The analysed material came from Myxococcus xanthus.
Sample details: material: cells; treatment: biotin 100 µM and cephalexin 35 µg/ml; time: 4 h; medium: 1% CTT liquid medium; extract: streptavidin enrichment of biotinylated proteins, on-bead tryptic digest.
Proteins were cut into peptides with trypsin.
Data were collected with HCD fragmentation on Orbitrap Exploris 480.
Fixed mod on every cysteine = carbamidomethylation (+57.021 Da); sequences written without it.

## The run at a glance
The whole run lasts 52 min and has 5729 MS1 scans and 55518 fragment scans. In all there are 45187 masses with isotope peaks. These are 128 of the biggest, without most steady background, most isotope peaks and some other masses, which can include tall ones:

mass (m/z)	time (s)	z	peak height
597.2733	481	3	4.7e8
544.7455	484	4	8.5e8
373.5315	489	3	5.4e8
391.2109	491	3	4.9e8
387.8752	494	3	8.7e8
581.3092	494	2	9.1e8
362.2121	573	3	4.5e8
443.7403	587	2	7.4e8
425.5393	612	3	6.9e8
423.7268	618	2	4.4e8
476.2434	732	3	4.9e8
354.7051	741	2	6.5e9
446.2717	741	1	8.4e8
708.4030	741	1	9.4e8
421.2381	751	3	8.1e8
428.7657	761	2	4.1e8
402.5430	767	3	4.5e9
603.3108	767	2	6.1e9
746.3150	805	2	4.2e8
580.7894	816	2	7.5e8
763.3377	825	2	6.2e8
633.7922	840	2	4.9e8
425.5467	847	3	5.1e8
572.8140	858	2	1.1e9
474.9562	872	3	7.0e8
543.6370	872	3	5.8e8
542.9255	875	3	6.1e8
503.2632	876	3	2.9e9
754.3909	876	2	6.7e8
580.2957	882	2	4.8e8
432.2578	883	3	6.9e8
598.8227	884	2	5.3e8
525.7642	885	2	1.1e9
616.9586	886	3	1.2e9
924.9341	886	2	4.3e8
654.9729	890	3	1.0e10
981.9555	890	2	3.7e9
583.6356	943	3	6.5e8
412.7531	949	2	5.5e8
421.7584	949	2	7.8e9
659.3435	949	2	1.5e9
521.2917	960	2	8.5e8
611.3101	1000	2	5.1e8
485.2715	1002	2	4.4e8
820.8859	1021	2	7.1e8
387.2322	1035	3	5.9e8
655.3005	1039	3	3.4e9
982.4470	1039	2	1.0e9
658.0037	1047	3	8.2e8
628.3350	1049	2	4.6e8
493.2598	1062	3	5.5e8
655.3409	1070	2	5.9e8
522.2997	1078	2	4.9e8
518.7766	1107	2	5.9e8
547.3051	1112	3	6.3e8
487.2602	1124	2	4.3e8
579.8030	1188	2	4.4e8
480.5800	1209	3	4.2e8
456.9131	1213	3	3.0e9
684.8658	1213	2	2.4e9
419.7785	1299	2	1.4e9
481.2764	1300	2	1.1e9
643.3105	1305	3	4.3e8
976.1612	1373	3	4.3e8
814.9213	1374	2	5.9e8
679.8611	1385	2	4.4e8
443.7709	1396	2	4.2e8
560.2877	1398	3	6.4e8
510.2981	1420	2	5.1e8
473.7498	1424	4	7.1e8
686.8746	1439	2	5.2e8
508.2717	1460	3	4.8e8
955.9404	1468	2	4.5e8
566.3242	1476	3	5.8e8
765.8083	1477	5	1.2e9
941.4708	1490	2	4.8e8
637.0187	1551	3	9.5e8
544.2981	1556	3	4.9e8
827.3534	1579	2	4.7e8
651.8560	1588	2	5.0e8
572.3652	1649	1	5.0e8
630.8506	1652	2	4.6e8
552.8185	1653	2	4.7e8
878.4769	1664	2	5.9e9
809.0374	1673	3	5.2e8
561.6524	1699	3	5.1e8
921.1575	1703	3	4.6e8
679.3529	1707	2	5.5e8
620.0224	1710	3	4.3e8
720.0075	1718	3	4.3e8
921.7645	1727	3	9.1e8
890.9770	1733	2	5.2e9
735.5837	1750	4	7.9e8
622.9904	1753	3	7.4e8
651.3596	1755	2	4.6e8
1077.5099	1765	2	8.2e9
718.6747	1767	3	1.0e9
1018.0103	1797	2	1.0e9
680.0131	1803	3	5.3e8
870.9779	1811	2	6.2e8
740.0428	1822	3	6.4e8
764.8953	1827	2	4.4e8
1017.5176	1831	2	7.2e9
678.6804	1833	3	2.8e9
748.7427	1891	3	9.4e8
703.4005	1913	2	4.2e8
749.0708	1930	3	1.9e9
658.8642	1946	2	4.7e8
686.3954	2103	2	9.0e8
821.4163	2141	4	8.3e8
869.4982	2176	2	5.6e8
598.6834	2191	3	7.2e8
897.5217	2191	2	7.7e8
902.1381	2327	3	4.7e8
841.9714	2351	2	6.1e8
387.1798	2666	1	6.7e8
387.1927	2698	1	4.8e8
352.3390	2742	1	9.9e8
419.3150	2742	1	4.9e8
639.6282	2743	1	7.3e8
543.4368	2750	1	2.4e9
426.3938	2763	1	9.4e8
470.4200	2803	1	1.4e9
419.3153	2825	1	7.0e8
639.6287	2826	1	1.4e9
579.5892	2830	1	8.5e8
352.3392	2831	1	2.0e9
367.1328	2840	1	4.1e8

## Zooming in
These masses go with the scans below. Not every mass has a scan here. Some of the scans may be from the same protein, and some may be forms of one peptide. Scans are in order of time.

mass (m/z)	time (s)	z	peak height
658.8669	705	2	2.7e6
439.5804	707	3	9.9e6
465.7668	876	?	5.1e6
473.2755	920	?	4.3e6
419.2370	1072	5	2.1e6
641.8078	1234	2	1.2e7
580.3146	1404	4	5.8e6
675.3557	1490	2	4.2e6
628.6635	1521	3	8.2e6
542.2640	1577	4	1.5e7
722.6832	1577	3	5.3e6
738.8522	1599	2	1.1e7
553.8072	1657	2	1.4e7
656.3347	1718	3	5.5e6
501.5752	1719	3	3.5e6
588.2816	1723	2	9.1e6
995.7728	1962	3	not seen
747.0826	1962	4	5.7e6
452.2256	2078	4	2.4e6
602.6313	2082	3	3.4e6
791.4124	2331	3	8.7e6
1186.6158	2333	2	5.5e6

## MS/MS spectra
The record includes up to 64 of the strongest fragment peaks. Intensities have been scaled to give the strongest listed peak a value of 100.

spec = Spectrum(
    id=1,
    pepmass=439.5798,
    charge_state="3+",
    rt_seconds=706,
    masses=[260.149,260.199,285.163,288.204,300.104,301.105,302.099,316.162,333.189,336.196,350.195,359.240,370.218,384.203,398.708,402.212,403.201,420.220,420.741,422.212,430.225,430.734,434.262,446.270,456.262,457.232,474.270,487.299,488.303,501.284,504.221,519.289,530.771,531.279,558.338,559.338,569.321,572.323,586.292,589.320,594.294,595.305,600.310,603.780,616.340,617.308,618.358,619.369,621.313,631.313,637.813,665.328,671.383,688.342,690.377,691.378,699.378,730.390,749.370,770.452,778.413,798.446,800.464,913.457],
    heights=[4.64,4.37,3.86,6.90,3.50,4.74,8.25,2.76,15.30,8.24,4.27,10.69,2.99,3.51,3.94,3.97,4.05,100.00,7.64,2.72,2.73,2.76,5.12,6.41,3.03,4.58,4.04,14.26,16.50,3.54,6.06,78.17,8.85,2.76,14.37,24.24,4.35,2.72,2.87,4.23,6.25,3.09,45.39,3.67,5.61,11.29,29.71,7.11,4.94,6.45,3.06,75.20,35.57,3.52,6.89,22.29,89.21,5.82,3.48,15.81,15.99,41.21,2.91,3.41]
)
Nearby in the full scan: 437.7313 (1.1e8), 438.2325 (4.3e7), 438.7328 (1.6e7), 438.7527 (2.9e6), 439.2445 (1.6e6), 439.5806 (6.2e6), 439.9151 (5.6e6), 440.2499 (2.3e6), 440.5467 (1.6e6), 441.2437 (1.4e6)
Candidate peptides:
1. LRGESGVVVSTGR	very strong, 99%
Assignments: y5(2+) = 260.15, y3-NH3 = 316.16, y3 = 333.19, b7(2+) = 350.20, y4-H2O = 402.21, y4-NH3 = 403.20, y4 = 420.22, b4 = 456.26, y5-H2O = 501.28, y5 = 519.29, b6 = 600.31, y6 = 618.36, a7 = 671.38, b7 = 699.38, a8 = 770.45, b8 = 798.45
Probably mixed in: VIACSLSK/2 at m/z 439.24, with y4 = 434.26, y5 = 594.29, y6 = 665.33, y7 = 778.41

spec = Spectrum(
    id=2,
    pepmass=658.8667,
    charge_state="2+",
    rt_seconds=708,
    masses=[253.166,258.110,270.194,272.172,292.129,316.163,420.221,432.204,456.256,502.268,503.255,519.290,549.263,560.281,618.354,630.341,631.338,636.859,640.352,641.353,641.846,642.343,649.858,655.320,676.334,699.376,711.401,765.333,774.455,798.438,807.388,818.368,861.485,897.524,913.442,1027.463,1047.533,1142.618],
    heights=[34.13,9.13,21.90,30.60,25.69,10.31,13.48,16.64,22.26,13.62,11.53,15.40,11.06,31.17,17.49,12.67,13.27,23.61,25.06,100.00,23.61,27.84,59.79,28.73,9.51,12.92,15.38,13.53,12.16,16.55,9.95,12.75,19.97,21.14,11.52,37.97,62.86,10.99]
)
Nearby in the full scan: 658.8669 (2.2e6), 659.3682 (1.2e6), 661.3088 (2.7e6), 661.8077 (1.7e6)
The same neutral mass as scan 1, in a different charge state and at about the same time. Recurring here: that scan's b4, b7, b8, y4, y5 and y6.
Candidate peptides:
1. LRGESGVVVSTGR	very strong, 99%
Assignments: b2-NH3 = 253.17, b2 = 270.19, y3-NH3 = 316.16, y4 = 420.22, b4 = 456.26, y5-NH3 = 502.27, y5 = 519.29, y6 = 618.35, precursor-H2O(2+) = 649.86, b7 = 699.38, y8 = 774.46, b8 = 798.44, y9 = 861.49, b9 = 897.52, y11 = 1047.53, b12 = 1142.62

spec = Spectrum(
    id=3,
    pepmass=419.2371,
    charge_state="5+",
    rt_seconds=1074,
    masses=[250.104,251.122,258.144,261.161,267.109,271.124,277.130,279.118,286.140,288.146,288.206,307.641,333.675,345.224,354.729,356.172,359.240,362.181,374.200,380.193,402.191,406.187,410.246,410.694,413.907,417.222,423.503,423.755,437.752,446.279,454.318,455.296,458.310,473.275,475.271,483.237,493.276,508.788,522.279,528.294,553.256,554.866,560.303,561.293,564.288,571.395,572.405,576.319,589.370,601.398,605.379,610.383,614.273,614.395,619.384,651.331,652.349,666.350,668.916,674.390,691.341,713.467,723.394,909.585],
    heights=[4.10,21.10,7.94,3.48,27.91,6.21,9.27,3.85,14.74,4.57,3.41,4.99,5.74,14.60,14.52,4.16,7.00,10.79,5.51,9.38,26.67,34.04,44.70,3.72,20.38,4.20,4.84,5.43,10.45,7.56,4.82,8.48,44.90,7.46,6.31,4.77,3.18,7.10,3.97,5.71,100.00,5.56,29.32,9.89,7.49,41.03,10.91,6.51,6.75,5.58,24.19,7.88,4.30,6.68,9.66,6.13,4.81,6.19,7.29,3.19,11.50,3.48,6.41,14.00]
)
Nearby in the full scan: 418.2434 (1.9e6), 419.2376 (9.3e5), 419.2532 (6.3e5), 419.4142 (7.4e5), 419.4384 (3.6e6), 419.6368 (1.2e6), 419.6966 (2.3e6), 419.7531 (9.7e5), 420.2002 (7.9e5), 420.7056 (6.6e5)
Candidate peptides:
1. MRNPDAAVEAKPVVELKPK	very strong, 99%
Assignments: b2-NH3 = 271.12, b2 = 288.15, b5(2+) = 307.64, a3 = 374.20, b3 = 402.19, y12(3+) = 446.28, y8(2+) = 455.30, y10(2+) = 554.87, y11-H2O(2+) = 610.38, b5 = 614.27, y5 = 614.40, y11(2+) = 619.38, y12(2+) = 668.92, y6 = 713.47, y8 = 909.59

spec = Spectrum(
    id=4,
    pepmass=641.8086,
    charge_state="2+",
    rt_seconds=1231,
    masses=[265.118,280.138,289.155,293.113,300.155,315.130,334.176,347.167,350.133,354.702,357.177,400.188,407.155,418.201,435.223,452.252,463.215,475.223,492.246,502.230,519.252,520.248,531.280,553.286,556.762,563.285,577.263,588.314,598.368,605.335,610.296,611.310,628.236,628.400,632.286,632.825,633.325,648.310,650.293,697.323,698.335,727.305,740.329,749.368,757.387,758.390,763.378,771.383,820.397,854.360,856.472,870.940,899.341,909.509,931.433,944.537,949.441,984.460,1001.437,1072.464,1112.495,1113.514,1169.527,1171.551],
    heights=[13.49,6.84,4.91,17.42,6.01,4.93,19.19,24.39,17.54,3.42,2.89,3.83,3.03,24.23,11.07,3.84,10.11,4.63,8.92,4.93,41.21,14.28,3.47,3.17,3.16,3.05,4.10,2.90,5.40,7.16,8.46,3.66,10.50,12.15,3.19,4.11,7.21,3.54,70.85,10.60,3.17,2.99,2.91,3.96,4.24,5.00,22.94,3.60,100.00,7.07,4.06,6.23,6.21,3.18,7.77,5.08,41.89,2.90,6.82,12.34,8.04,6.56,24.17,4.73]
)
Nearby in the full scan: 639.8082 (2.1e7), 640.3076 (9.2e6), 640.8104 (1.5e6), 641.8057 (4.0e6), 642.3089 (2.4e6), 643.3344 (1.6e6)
Candidate peptides:
1. LGYEGLMTAN[Deamidated]GR	strong, 90%
Assignments: internal YE-CO = 265.12, internal YE = 293.11, internal EGL = 300.16, b3 = 334.18, y3 = 347.17, internal GYE = 350.13, internal GYEG = 407.16, y4 = 418.20, a4 = 435.22, b4 = 463.22, y9(2+) = 475.22, b5-H2O = 502.23, y5 = 519.25, y6-H2O = 632.29, b6 = 633.33, y6 = 650.29, y7 = 763.38, y8 = 820.40, y9-H2O = 931.43, y9 = 949.44, y10 = 1112.50, y11 = 1169.53

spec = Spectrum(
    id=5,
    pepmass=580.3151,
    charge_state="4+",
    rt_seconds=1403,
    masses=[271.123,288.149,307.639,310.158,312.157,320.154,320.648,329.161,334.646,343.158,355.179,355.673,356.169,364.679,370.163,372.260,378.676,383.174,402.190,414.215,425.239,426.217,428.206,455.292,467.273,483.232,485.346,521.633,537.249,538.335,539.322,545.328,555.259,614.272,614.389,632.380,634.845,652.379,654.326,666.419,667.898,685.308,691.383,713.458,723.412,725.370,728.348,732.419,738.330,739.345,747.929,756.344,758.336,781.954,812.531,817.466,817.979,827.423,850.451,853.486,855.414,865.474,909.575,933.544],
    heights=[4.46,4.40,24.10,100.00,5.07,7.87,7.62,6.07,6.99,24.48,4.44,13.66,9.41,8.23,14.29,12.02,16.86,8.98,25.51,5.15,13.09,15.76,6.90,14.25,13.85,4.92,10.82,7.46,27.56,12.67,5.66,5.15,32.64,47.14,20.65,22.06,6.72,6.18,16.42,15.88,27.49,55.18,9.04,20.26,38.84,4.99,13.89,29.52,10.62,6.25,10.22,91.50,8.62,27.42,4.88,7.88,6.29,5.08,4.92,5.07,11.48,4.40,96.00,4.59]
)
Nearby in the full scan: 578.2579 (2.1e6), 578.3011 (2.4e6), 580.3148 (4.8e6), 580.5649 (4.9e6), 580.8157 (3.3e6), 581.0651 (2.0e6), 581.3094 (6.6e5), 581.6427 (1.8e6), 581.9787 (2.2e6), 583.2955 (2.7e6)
Relative to scan 3, the neutral mass is about 226.08 Da heavier. Shared peaks include that scan's b2, b3, b5, b5(2+), y5, y6, y8 and y8(2+). Shifted by that mass, divided by the ion's charge: that scan's y10(2+) to 667.90, y11(2+) to 732.42, y12(2+) to 781.95, y12(3+) to 521.63.
Candidate peptides:
1. MRNPDAAVEAK[Biotin]PVVELKPK	strong, 90%
Assignments: b2-NH3 = 271.12, b2 = 288.15, b5(2+) = 307.64, b6-NH3(2+) = 334.65, b6(2+) = 343.16, b7-NH3(2+) = 370.16, y3 = 372.26, b7(2+) = 378.68, b3 = 402.19, internal PVVE = 425.24, internal AK[Biotin] = 426.22, b8(2+) = 428.21, y8(2+) = 455.29, internal RNPD = 483.23, y4 = 485.35, y12(3+) = 521.63, internal EAK[Biotin]-H2O = 537.25, internal EAK[Biotin] = 555.26, b5 = 614.27, y5 = 614.39, y9(2+) = 632.38, internal VEAK[Biotin] = 654.33, internal PVVELK = 666.42, y10(2+) = 667.90, b6 = 685.31, y6 = 713.46, y11-H2O(2+) = 723.41, a7 = 728.35, y11(2+) = 732.42, b7-H2O = 738.33, b7 = 756.34, y12(2+) = 781.95, y7 = 812.53, y13(2+) = 817.47, a8 = 827.42, b8 = 855.41, y8 = 909.58

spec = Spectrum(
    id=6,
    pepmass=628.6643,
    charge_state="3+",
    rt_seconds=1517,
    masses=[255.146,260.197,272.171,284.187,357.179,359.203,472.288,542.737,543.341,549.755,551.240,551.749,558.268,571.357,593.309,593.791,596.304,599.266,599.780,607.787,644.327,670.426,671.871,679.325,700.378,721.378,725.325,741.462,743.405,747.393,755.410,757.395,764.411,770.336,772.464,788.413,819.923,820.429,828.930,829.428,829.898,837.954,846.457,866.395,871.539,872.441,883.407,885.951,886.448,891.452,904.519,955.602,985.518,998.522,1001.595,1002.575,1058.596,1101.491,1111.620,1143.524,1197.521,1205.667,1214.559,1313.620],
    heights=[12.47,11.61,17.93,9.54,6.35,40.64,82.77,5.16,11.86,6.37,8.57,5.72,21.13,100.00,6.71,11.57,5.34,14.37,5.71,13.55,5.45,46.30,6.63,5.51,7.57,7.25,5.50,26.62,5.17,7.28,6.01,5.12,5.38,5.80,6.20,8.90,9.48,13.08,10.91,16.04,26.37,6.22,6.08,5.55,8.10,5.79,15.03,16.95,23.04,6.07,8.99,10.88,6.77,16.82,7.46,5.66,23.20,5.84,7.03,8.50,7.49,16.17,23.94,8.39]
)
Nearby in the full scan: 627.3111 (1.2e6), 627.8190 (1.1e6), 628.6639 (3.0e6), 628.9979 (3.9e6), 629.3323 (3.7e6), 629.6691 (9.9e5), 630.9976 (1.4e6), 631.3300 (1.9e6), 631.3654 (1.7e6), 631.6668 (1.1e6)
Candidate peptides:
1. LNEQGHFGPYAVVLSPR	very strong, 99%
Assignments: y2-NH3 = 255.15, y2 = 272.17, b3 = 357.18, y3 = 359.20, y4 = 472.29, y5 = 571.36, b11-NH3(2+) = 599.27, b11(2+) = 607.79, y6 = 670.43, y12(2+) = 671.87, b6 = 679.33, y13(2+) = 700.38, y7 = 741.46, y14-H2O(2+) = 755.41, y14(2+) = 764.41, y15-H2O(2+) = 819.92, y15-NH3(2+) = 820.43, y15(2+) = 828.93, y15(2+) isotope = 829.43, b8-NH3 = 866.40, b8 = 883.41, y16(2+) = 885.95, y16(2+) isotope = 886.45, y8 = 904.52, y9 = 1001.60, y10 = 1058.60, b10 = 1143.52, b11-NH3 = 1197.52, y11 = 1205.67, b11 = 1214.56, b12 = 1313.62

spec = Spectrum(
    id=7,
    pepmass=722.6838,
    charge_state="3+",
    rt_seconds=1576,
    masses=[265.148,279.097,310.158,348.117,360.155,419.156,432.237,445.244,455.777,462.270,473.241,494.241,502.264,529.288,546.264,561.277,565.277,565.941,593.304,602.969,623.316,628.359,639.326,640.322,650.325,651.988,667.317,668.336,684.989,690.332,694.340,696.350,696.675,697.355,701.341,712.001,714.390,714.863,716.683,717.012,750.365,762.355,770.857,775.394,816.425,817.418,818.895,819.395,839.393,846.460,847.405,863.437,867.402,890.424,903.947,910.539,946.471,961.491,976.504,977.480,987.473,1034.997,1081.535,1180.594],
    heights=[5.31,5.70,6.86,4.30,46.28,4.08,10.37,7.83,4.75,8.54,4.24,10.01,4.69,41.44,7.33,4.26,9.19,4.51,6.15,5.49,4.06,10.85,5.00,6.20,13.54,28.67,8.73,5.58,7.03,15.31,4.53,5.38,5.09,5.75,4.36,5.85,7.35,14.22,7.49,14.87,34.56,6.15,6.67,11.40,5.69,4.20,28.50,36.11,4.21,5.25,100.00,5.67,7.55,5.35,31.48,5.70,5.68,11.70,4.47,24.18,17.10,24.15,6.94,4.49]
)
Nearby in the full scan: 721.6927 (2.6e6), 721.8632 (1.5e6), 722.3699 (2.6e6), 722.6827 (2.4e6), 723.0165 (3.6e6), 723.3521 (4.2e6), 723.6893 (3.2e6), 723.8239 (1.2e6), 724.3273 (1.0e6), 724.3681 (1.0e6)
Candidate peptides:
1. PDFLGHAENPLREEEWAR	very strong, 99%
Assignments: b3 = 360.16, y3 = 432.24, a4 = 445.24, b4 = 473.24, y4 = 561.28, y9(2+) = 593.30, y15(3+) = 602.97, a6 = 639.33, y10(2+) = 650.33, y16(3+) = 651.99, b6 = 667.32, y17(3+) = 690.33, precursor-H2O(3+) = 716.68, precursor-NH3(3+) = 717.01, y12(2+) = 750.37, y13(2+) = 818.90, y13(2+) isotope = 819.40, y14(2+) = 847.41, b8 = 867.40, y15(2+) = 903.95, y16(2+) = 977.48, y17(2+) = 1035.00

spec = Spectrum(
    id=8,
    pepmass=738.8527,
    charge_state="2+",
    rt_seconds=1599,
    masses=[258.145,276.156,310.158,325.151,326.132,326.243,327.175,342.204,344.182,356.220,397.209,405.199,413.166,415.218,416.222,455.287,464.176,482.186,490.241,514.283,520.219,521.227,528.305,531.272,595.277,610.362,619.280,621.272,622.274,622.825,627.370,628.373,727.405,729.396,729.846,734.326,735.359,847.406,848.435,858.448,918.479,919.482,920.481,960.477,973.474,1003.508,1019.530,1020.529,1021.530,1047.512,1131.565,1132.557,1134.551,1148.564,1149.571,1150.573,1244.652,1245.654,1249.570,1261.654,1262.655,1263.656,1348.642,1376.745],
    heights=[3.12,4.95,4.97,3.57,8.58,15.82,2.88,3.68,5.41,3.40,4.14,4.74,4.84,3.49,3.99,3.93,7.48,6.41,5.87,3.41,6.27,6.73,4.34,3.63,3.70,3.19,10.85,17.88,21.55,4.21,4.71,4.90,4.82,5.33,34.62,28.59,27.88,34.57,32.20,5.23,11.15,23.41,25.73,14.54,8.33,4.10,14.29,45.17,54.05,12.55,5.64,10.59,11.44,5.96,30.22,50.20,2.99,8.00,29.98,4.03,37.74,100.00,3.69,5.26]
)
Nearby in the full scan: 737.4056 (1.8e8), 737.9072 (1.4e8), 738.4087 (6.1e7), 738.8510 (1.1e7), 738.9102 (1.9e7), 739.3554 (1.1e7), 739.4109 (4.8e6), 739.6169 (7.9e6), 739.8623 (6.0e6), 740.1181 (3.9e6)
Candidate peptides:
1. QVDSSLLDEWER	very strong, 99%
Assignments: b3-H2O = 325.15, b3-NH3 = 326.13, b4-NH3 = 413.17, y3 = 490.24, y4 = 619.28, precursor-H2O(2+) = 729.85, y6 = 847.41, y7 = 960.48, y8 = 1047.51, y9 = 1134.55, y10 = 1249.57, y11 = 1348.64
Probably mixed in: VILETALLTDEEK/2 at m/z 737.40, with y2 = 276.16, b3 = 326.24, y3 = 405.20, b4 = 455.29, y5 = 621.27, b6 = 627.37, y8 = 918.48, y9 = 1019.53, y10 = 1148.56, y11 = 1261.65

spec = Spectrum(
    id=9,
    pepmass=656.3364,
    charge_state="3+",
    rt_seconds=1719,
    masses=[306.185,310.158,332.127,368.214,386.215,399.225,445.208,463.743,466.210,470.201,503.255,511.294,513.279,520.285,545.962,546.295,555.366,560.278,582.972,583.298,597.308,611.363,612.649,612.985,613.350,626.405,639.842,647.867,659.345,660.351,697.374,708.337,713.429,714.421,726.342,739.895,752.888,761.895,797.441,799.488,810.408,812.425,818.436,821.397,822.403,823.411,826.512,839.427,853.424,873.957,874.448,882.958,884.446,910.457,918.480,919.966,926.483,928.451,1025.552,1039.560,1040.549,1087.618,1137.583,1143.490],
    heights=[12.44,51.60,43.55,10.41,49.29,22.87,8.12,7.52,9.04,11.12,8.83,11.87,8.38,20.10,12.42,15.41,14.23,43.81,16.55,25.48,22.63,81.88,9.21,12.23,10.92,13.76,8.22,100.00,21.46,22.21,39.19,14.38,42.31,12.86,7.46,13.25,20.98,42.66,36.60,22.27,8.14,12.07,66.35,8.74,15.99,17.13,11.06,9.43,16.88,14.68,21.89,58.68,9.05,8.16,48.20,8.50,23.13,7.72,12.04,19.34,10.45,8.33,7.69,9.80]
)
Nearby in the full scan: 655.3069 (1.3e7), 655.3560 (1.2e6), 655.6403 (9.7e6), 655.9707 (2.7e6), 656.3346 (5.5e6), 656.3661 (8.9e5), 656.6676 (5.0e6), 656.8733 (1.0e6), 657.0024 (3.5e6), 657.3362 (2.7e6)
Candidate peptides:
1. MAELEK[Biotin]LEWPKPNR	strong, 90%
Assignments: y5(2+) = 306.19, b3 = 332.13, y3 = 386.22, y6(2+) = 399.23, b4 = 445.21, y7(2+) = 463.74, y8(2+) = 520.29, y11(3+) = 545.96, y11(3+) isotope = 546.30, internal LEK[Biotin] = 597.31, y5 = 611.36, y13(3+) = 612.65, y13(3+) isotope = 612.99, y9(2+) = 697.37, y10-H2O(2+) = 752.89, y10(2+) = 761.90, y6 = 797.44, y11(2+) = 818.44, y12-H2O(2+) = 873.96, y12-NH3(2+) = 874.45, y12(2+) = 882.96, y13(2+) = 918.48, y7 = 926.48, y8 = 1039.56

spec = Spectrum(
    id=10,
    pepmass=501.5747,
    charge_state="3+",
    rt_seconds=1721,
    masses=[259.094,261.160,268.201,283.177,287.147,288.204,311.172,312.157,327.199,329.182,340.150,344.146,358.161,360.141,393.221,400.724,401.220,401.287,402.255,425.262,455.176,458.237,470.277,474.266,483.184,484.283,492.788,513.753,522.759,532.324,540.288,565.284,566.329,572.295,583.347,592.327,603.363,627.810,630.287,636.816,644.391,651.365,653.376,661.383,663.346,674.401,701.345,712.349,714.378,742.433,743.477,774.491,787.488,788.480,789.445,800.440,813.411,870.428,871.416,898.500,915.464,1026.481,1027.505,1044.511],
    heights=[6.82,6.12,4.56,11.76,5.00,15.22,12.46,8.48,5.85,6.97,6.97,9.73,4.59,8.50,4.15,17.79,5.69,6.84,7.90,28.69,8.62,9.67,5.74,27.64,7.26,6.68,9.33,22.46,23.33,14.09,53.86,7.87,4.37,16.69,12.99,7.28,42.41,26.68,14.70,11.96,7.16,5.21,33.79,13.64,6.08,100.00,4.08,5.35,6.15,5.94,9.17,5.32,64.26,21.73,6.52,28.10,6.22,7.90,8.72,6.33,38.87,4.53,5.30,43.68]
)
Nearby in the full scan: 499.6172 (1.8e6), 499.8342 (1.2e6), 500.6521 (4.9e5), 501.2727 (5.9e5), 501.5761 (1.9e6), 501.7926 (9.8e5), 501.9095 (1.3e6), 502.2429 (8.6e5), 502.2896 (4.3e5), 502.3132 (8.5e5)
Candidate peptides:
1. TEEVEDFIDHLR	very strong, 99%
Assignments: internal EE = 259.09, internal FI = 261.16, y2 = 288.20, internal EEV-H2O = 340.15, internal VED = 344.15, internal EEV = 358.16, b3 = 360.14, y6(2+) = 400.72, y3 = 425.26, y7(2+) = 458.24, y8-H2O(2+) = 513.75, y8(2+) = 522.76, y4 = 540.29, y9(2+) = 572.30, y10-H2O(2+) = 627.81, y10(2+) = 636.82, y5 = 653.38, y6 = 800.44, y7 = 915.46, y8 = 1044.51
Probably mixed in: NTLAAMLIR/2 at m/z 501.79, with b3 = 329.18, y3 = 401.29, y4 = 532.32, y5 = 603.36, y6 = 674.40, y7 = 787.49

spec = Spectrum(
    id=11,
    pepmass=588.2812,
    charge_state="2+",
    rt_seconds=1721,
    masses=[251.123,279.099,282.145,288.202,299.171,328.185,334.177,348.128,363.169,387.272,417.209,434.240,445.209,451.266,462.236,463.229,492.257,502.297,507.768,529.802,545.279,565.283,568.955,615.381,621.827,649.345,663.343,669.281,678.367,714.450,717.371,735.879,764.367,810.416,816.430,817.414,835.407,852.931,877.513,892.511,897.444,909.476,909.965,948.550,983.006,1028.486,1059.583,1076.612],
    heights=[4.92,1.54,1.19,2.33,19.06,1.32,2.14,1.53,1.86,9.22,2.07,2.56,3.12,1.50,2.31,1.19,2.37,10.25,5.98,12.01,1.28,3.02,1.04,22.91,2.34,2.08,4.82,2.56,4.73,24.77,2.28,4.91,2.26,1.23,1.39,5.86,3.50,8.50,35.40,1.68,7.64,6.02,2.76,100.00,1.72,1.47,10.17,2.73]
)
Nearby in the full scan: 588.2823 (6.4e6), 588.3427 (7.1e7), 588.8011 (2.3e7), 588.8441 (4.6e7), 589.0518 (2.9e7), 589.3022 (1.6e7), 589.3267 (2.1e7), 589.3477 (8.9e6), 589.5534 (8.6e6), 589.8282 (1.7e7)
Candidate peptides:
1. FMSFPDYIR	strong, 90%
Assignments: a2 = 251.12, y2 = 288.20, y3-NH3 = 434.24, y3 = 451.27, y5 = 663.34, y6 = 810.42, y7 = 897.44, y8 = 1028.49
Probably mixed in: VQAYVLDVLR/2 at m/z 588.34, with b3 = 299.17, y3 = 387.27, b4 = 462.24, y4 = 502.30, y5 = 615.38, y6 = 714.45, y7 = 877.51, y8 = 948.55, y9 = 1076.61

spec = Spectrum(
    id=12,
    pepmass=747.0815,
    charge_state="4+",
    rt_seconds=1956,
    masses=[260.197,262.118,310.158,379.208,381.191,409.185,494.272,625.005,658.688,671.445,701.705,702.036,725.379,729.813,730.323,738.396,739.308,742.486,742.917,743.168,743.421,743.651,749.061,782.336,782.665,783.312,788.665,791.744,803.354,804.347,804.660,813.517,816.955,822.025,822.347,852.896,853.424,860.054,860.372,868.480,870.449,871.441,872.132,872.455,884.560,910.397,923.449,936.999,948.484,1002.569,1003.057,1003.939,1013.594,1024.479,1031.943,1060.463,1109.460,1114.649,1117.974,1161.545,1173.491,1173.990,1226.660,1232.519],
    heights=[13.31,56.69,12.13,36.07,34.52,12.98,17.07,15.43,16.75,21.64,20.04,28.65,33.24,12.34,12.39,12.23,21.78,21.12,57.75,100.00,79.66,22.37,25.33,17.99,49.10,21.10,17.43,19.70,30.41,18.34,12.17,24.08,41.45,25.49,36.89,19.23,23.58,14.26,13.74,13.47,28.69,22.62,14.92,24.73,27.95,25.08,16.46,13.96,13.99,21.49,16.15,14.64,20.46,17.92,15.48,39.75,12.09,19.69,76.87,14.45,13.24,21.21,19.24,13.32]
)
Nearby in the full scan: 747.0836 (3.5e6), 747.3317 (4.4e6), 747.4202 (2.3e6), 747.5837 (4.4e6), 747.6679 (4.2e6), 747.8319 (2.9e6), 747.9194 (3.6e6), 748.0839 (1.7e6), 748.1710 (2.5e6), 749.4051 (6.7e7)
Candidate peptides:
1. GFGFITQDGGGEDVFCHHTAINMDGFR	weak, 50%
2. GFGFLTQDGGGEDVFCHHTAINMDGFR	weak, 50%
The I/L forms fit the peaks equally well.
Assignments (best match): b3 = 262.12, y3 = 379.21, a4 = 381.19, b4 = 409.19, y12(2+) = 729.81, y6 = 739.31, y13(2+) = 803.35, y22(3+) = 822.03, y14(2+) = 852.90, y15(2+) = 910.40, y8 = 923.45, y9 = 1024.48, b19(2+) = 1031.94, y19(2+) = 1060.46, y20-NH3(2+) = 1109.46, y20(2+) = 1117.97, y10 = 1161.55, y21-NH3(2+) = 1173.49, y21-NH3(2+) isotope = 1173.99, y22(2+) = 1232.52
Probably mixed in: TSERPLWIGSVKPNIGHTEAAAGIAGLIK/4 at m/z 747.42, with y2 = 260.20, y7 = 671.45, y9 = 813.52, b7 = 870.45, y10 = 884.56, y11 = 1013.59, y12 = 1114.65

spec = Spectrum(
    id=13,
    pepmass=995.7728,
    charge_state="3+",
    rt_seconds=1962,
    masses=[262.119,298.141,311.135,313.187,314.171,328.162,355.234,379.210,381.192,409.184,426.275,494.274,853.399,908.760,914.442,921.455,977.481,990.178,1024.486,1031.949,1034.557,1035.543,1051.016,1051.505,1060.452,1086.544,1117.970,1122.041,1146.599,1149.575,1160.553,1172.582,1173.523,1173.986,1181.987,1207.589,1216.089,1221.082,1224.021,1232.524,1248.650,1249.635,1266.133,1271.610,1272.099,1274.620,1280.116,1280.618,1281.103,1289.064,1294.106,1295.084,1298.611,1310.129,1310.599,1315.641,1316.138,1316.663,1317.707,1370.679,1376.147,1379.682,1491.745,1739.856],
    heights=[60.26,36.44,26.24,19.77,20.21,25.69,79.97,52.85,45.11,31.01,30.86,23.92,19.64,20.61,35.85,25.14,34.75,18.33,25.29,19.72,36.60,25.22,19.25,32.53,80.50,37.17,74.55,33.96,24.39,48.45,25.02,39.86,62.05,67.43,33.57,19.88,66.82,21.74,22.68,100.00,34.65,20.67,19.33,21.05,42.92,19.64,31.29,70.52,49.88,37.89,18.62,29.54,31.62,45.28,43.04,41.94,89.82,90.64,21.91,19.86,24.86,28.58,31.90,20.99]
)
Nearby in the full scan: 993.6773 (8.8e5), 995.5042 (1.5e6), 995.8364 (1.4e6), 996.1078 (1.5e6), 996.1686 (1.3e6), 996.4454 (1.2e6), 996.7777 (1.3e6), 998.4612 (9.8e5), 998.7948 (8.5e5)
Candidate peptides:
1. GFGFITQDGGGEDVFCHHTAINMDGFR	weak, 45%
2. GFGFLTQDGGGEDVFCHHTAINMDGFR	weak, 45%
The I/L forms fit the peaks equally well.
Assignments (best match): b3 = 262.12, y3 = 379.21, a4 = 381.19, b4 = 409.18, y9 = 1024.49, b19(2+) = 1031.95, y19(2+) = 1060.45, y20(2+) = 1117.97, y21(2+) = 1181.99, y22-NH3(2+) = 1224.02, y22(2+) = 1232.52, y11-H2O = 1280.62, y23(2+) = 1289.06, y11 = 1298.61
Probably mixed in: LIQAQSTAAM[Oxidation]LTTFNEVDMGEVMALRK/3 at m/z 995.50, with b3 = 355.23, y10 = 1149.58, y11 = 1248.65, y15 = 1739.86

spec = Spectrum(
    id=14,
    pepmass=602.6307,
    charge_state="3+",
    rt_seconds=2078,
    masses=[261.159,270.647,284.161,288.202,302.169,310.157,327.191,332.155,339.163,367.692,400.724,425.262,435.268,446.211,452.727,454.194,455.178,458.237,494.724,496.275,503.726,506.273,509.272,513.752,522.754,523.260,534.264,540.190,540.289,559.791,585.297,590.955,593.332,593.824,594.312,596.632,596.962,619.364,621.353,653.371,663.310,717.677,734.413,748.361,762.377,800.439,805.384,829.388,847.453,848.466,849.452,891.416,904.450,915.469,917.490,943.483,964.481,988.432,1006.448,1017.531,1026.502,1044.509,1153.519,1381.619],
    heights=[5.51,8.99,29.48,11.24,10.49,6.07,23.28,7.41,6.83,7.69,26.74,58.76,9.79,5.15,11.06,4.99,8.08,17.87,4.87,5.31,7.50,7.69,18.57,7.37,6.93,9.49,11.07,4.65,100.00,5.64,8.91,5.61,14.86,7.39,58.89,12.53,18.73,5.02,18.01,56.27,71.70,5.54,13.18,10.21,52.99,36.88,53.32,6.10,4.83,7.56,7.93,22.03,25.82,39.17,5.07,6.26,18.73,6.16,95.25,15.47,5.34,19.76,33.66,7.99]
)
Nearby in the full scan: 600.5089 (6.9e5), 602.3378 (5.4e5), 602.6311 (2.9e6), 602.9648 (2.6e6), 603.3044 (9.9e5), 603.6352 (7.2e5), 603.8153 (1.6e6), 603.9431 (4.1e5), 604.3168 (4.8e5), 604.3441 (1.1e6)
Against scan 10, the neutral mass is about 303.17 Da heavier. Recurring here: that scan's y4, y5, y6, y6(2+), y7, y7(2+), y8 and y8(2+). Shifted by that mass: that scan's b3 to 663.31 (b5 here).
Candidate peptides:
1. FRTEEVEDFIDHLR	very strong, 99%
Assignments: internal FI = 261.16, y4(2+) = 270.65, y2 = 288.20, y5(2+) = 327.19, b5(2+) = 332.16, y6(2+) = 400.72, y3 = 425.26, b7(2+) = 446.21, y7(2+) = 458.24, b8-H2O(2+) = 494.72, b8(2+) = 503.73, a4 = 506.27, y8-H2O(2+) = 513.75, y8(2+) = 522.75, y4-NH3 = 523.26, b4 = 534.26, y4 = 540.29, precursor-H2O(3+) = 596.63, precursor-NH3(3+) = 596.96, y5 = 653.37, b5 = 663.31, b6 = 762.38, y6 = 800.44, b7 = 891.42, y7 = 915.47, b8-H2O = 988.43, b8 = 1006.45, y8-H2O = 1026.50, y8 = 1044.51, b9 = 1153.52, b11 = 1381.62
Probably mixed in: STLVGHDTFTK/2 at m/z 603.31, with b3 = 302.17, y4 = 496.28, y6 = 748.36, y7 = 805.38, y8 = 904.45, y9 = 1017.53

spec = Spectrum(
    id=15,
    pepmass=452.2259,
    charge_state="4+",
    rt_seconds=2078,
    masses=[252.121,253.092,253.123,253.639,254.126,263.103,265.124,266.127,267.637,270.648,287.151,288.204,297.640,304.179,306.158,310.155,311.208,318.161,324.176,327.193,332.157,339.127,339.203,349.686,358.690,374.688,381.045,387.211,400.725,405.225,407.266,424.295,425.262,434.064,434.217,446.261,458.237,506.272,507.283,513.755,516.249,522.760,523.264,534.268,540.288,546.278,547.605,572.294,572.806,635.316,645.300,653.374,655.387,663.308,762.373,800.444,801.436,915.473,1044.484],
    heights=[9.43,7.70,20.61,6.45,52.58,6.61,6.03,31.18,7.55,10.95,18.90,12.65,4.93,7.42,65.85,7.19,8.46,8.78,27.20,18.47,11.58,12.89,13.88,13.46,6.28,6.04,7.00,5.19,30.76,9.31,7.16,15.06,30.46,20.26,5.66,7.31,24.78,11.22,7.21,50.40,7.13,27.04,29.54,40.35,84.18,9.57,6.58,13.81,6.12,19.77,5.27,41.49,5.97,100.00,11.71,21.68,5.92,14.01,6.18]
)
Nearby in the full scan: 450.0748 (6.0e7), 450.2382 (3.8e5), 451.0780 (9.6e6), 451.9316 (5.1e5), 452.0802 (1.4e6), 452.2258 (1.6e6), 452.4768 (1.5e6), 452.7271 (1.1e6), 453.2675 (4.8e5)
Same neutral mass as scan 14, in a different charge state and at about the same time. Recurring here: scan 14's y4(2+), y5, y5(2+), y6, y6(2+), y7, y7(2+) and y8(2+).
Candidate peptides:
1. FRTEEVEDFIDHLR	very strong, 99%
Assignments: internal DH = 253.09, internal DF = 263.10, b4(2+) = 267.64, y4(2+) = 270.65, b2-NH3 = 287.15, y2 = 288.20, b2 = 304.18, y5(2+) = 327.19, b5(2+) = 332.16, b3-H2O = 387.21, y6(2+) = 400.73, b3 = 405.23, y3 = 425.26, y7(2+) = 458.24, a4 = 506.27, y8-H2O(2+) = 513.76, y8(2+) = 522.76, y4-NH3 = 523.26, b4 = 534.27, y4 = 540.29, y9(2+) = 572.29, a5 = 635.32, b5-H2O = 645.30, y5 = 653.37, b5 = 663.31, b6 = 762.37, y6 = 800.44, y7 = 915.47

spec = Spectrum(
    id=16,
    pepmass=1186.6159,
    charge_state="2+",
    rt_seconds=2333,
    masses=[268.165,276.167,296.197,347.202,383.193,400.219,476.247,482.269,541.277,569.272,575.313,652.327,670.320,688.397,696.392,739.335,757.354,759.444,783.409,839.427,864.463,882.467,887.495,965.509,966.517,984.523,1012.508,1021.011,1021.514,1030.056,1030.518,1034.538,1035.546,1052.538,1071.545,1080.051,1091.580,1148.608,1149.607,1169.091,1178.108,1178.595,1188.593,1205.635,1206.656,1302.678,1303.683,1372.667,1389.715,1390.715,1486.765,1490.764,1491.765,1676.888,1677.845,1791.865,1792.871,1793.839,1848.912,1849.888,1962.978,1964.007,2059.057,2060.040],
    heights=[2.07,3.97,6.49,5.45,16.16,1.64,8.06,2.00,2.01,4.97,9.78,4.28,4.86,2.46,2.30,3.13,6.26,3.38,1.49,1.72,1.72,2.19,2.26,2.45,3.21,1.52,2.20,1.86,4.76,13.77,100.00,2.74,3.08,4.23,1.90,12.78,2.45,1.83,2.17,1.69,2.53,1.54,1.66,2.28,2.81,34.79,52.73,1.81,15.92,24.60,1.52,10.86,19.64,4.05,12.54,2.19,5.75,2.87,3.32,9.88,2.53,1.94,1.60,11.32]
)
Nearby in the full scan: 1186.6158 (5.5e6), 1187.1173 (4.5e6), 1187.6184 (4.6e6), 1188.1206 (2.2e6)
Candidate peptides:
1. LTVPLGDWTSPGGGFQAIVEATR	very strong, 99%
Assignments: internal PLG = 268.17, y2 = 276.17, b3-H2O = 296.20, y3 = 347.20, internal PLGD = 383.19, y4 = 476.25, internal PLGDW = 569.27, y5 = 575.31, internal PLGDWT = 670.32, y6 = 688.40, b7 = 696.39, y7 = 759.44, b8-H2O = 864.46, b8 = 882.47, y8 = 887.50, b9-H2O = 965.51, y20-H2O(2+) = 1021.01, y20-NH3(2+) = 1021.51, b10-H2O = 1052.54, y10 = 1091.58, y11 = 1148.61, b11-H2O = 1149.61, precursor-NH3(2+) = 1178.11, y12-NH3 = 1188.59, y12 = 1205.64, y13 = 1302.68, y13 isotope = 1303.68, y14-NH3 = 1372.67, y14 = 1389.72, y14 isotope = 1390.72, y15 = 1490.76, y17 = 1791.87, y18 = 1848.91, y20 = 2059.06

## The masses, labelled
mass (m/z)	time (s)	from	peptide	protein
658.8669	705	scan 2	LRGESGVVVSTGR	encA
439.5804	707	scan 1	LRGESGVVVSTGR	encA
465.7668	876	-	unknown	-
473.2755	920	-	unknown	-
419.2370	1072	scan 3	MRNPDAAVEAKPVVELKPK	DEAD/DEAH box helicase (A0AAE6G2L0)
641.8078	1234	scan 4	LGYEGLMTAN[Deamidated]GR	encA
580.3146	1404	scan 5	MRNPDAAVEAK[Biotin]PVVELKPK	DEAD/DEAH box helicase (A0AAE6G2L0)
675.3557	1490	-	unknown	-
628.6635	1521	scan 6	LNEQGHFGPYAVVLSPR	encA
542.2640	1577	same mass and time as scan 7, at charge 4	PDFLGHAENPLREEEWAR	encA
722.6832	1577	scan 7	PDFLGHAENPLREEEWAR	encA
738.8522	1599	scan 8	QVDSSLLDEWER	DEAD/DEAH box helicase (A0AAE6G2L0)
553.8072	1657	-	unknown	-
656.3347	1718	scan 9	MAELEK[Biotin]LEWPKPNR	DEAD/DEAH box helicase (A0AAE6G2L0)
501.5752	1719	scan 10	TEEVEDFIDHLR	DEAD/DEAH box helicase (A0AAE6G2L0)
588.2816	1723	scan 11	FMSFPDYIR	DEAD/DEAH box helicase (A0AAE6G2L0)
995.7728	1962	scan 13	GFGFITQDGGGEDVFCHHTAINMDGFR (I or L uncertain)	cspE
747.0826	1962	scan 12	GFGFITQDGGGEDVFCHHTAINMDGFR (I or L uncertain)	cspE
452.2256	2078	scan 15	FRTEEVEDFIDHLR	DEAD/DEAH box helicase (A0AAE6G2L0)
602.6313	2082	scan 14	FRTEEVEDFIDHLR	DEAD/DEAH box helicase (A0AAE6G2L0)
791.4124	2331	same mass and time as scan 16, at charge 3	LTVPLGDWTSPGGGFQAIVEATR	encA
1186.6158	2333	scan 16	LTVPLGDWTSPGGGFQAIVEATR	encA

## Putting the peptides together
- Scans 1, 2, 4, 6, 7 and 16: 5 peptides of Type 1 encapsulin shell protein EncA (encA, Q1D6H4). These scans cover residues 2-19, 136-170, 172-188 and 222-234 of its 287 residues.
- Scans 3, 5, 8, 9, 10, 11, 14 and 15: 6 peptides of DEAD/DEAH box helicase (BHS09_22640, A0AAE6G2L0). These scans cover residues 590-603, 638-646, 676-689 and 694-724 of its 849 residues.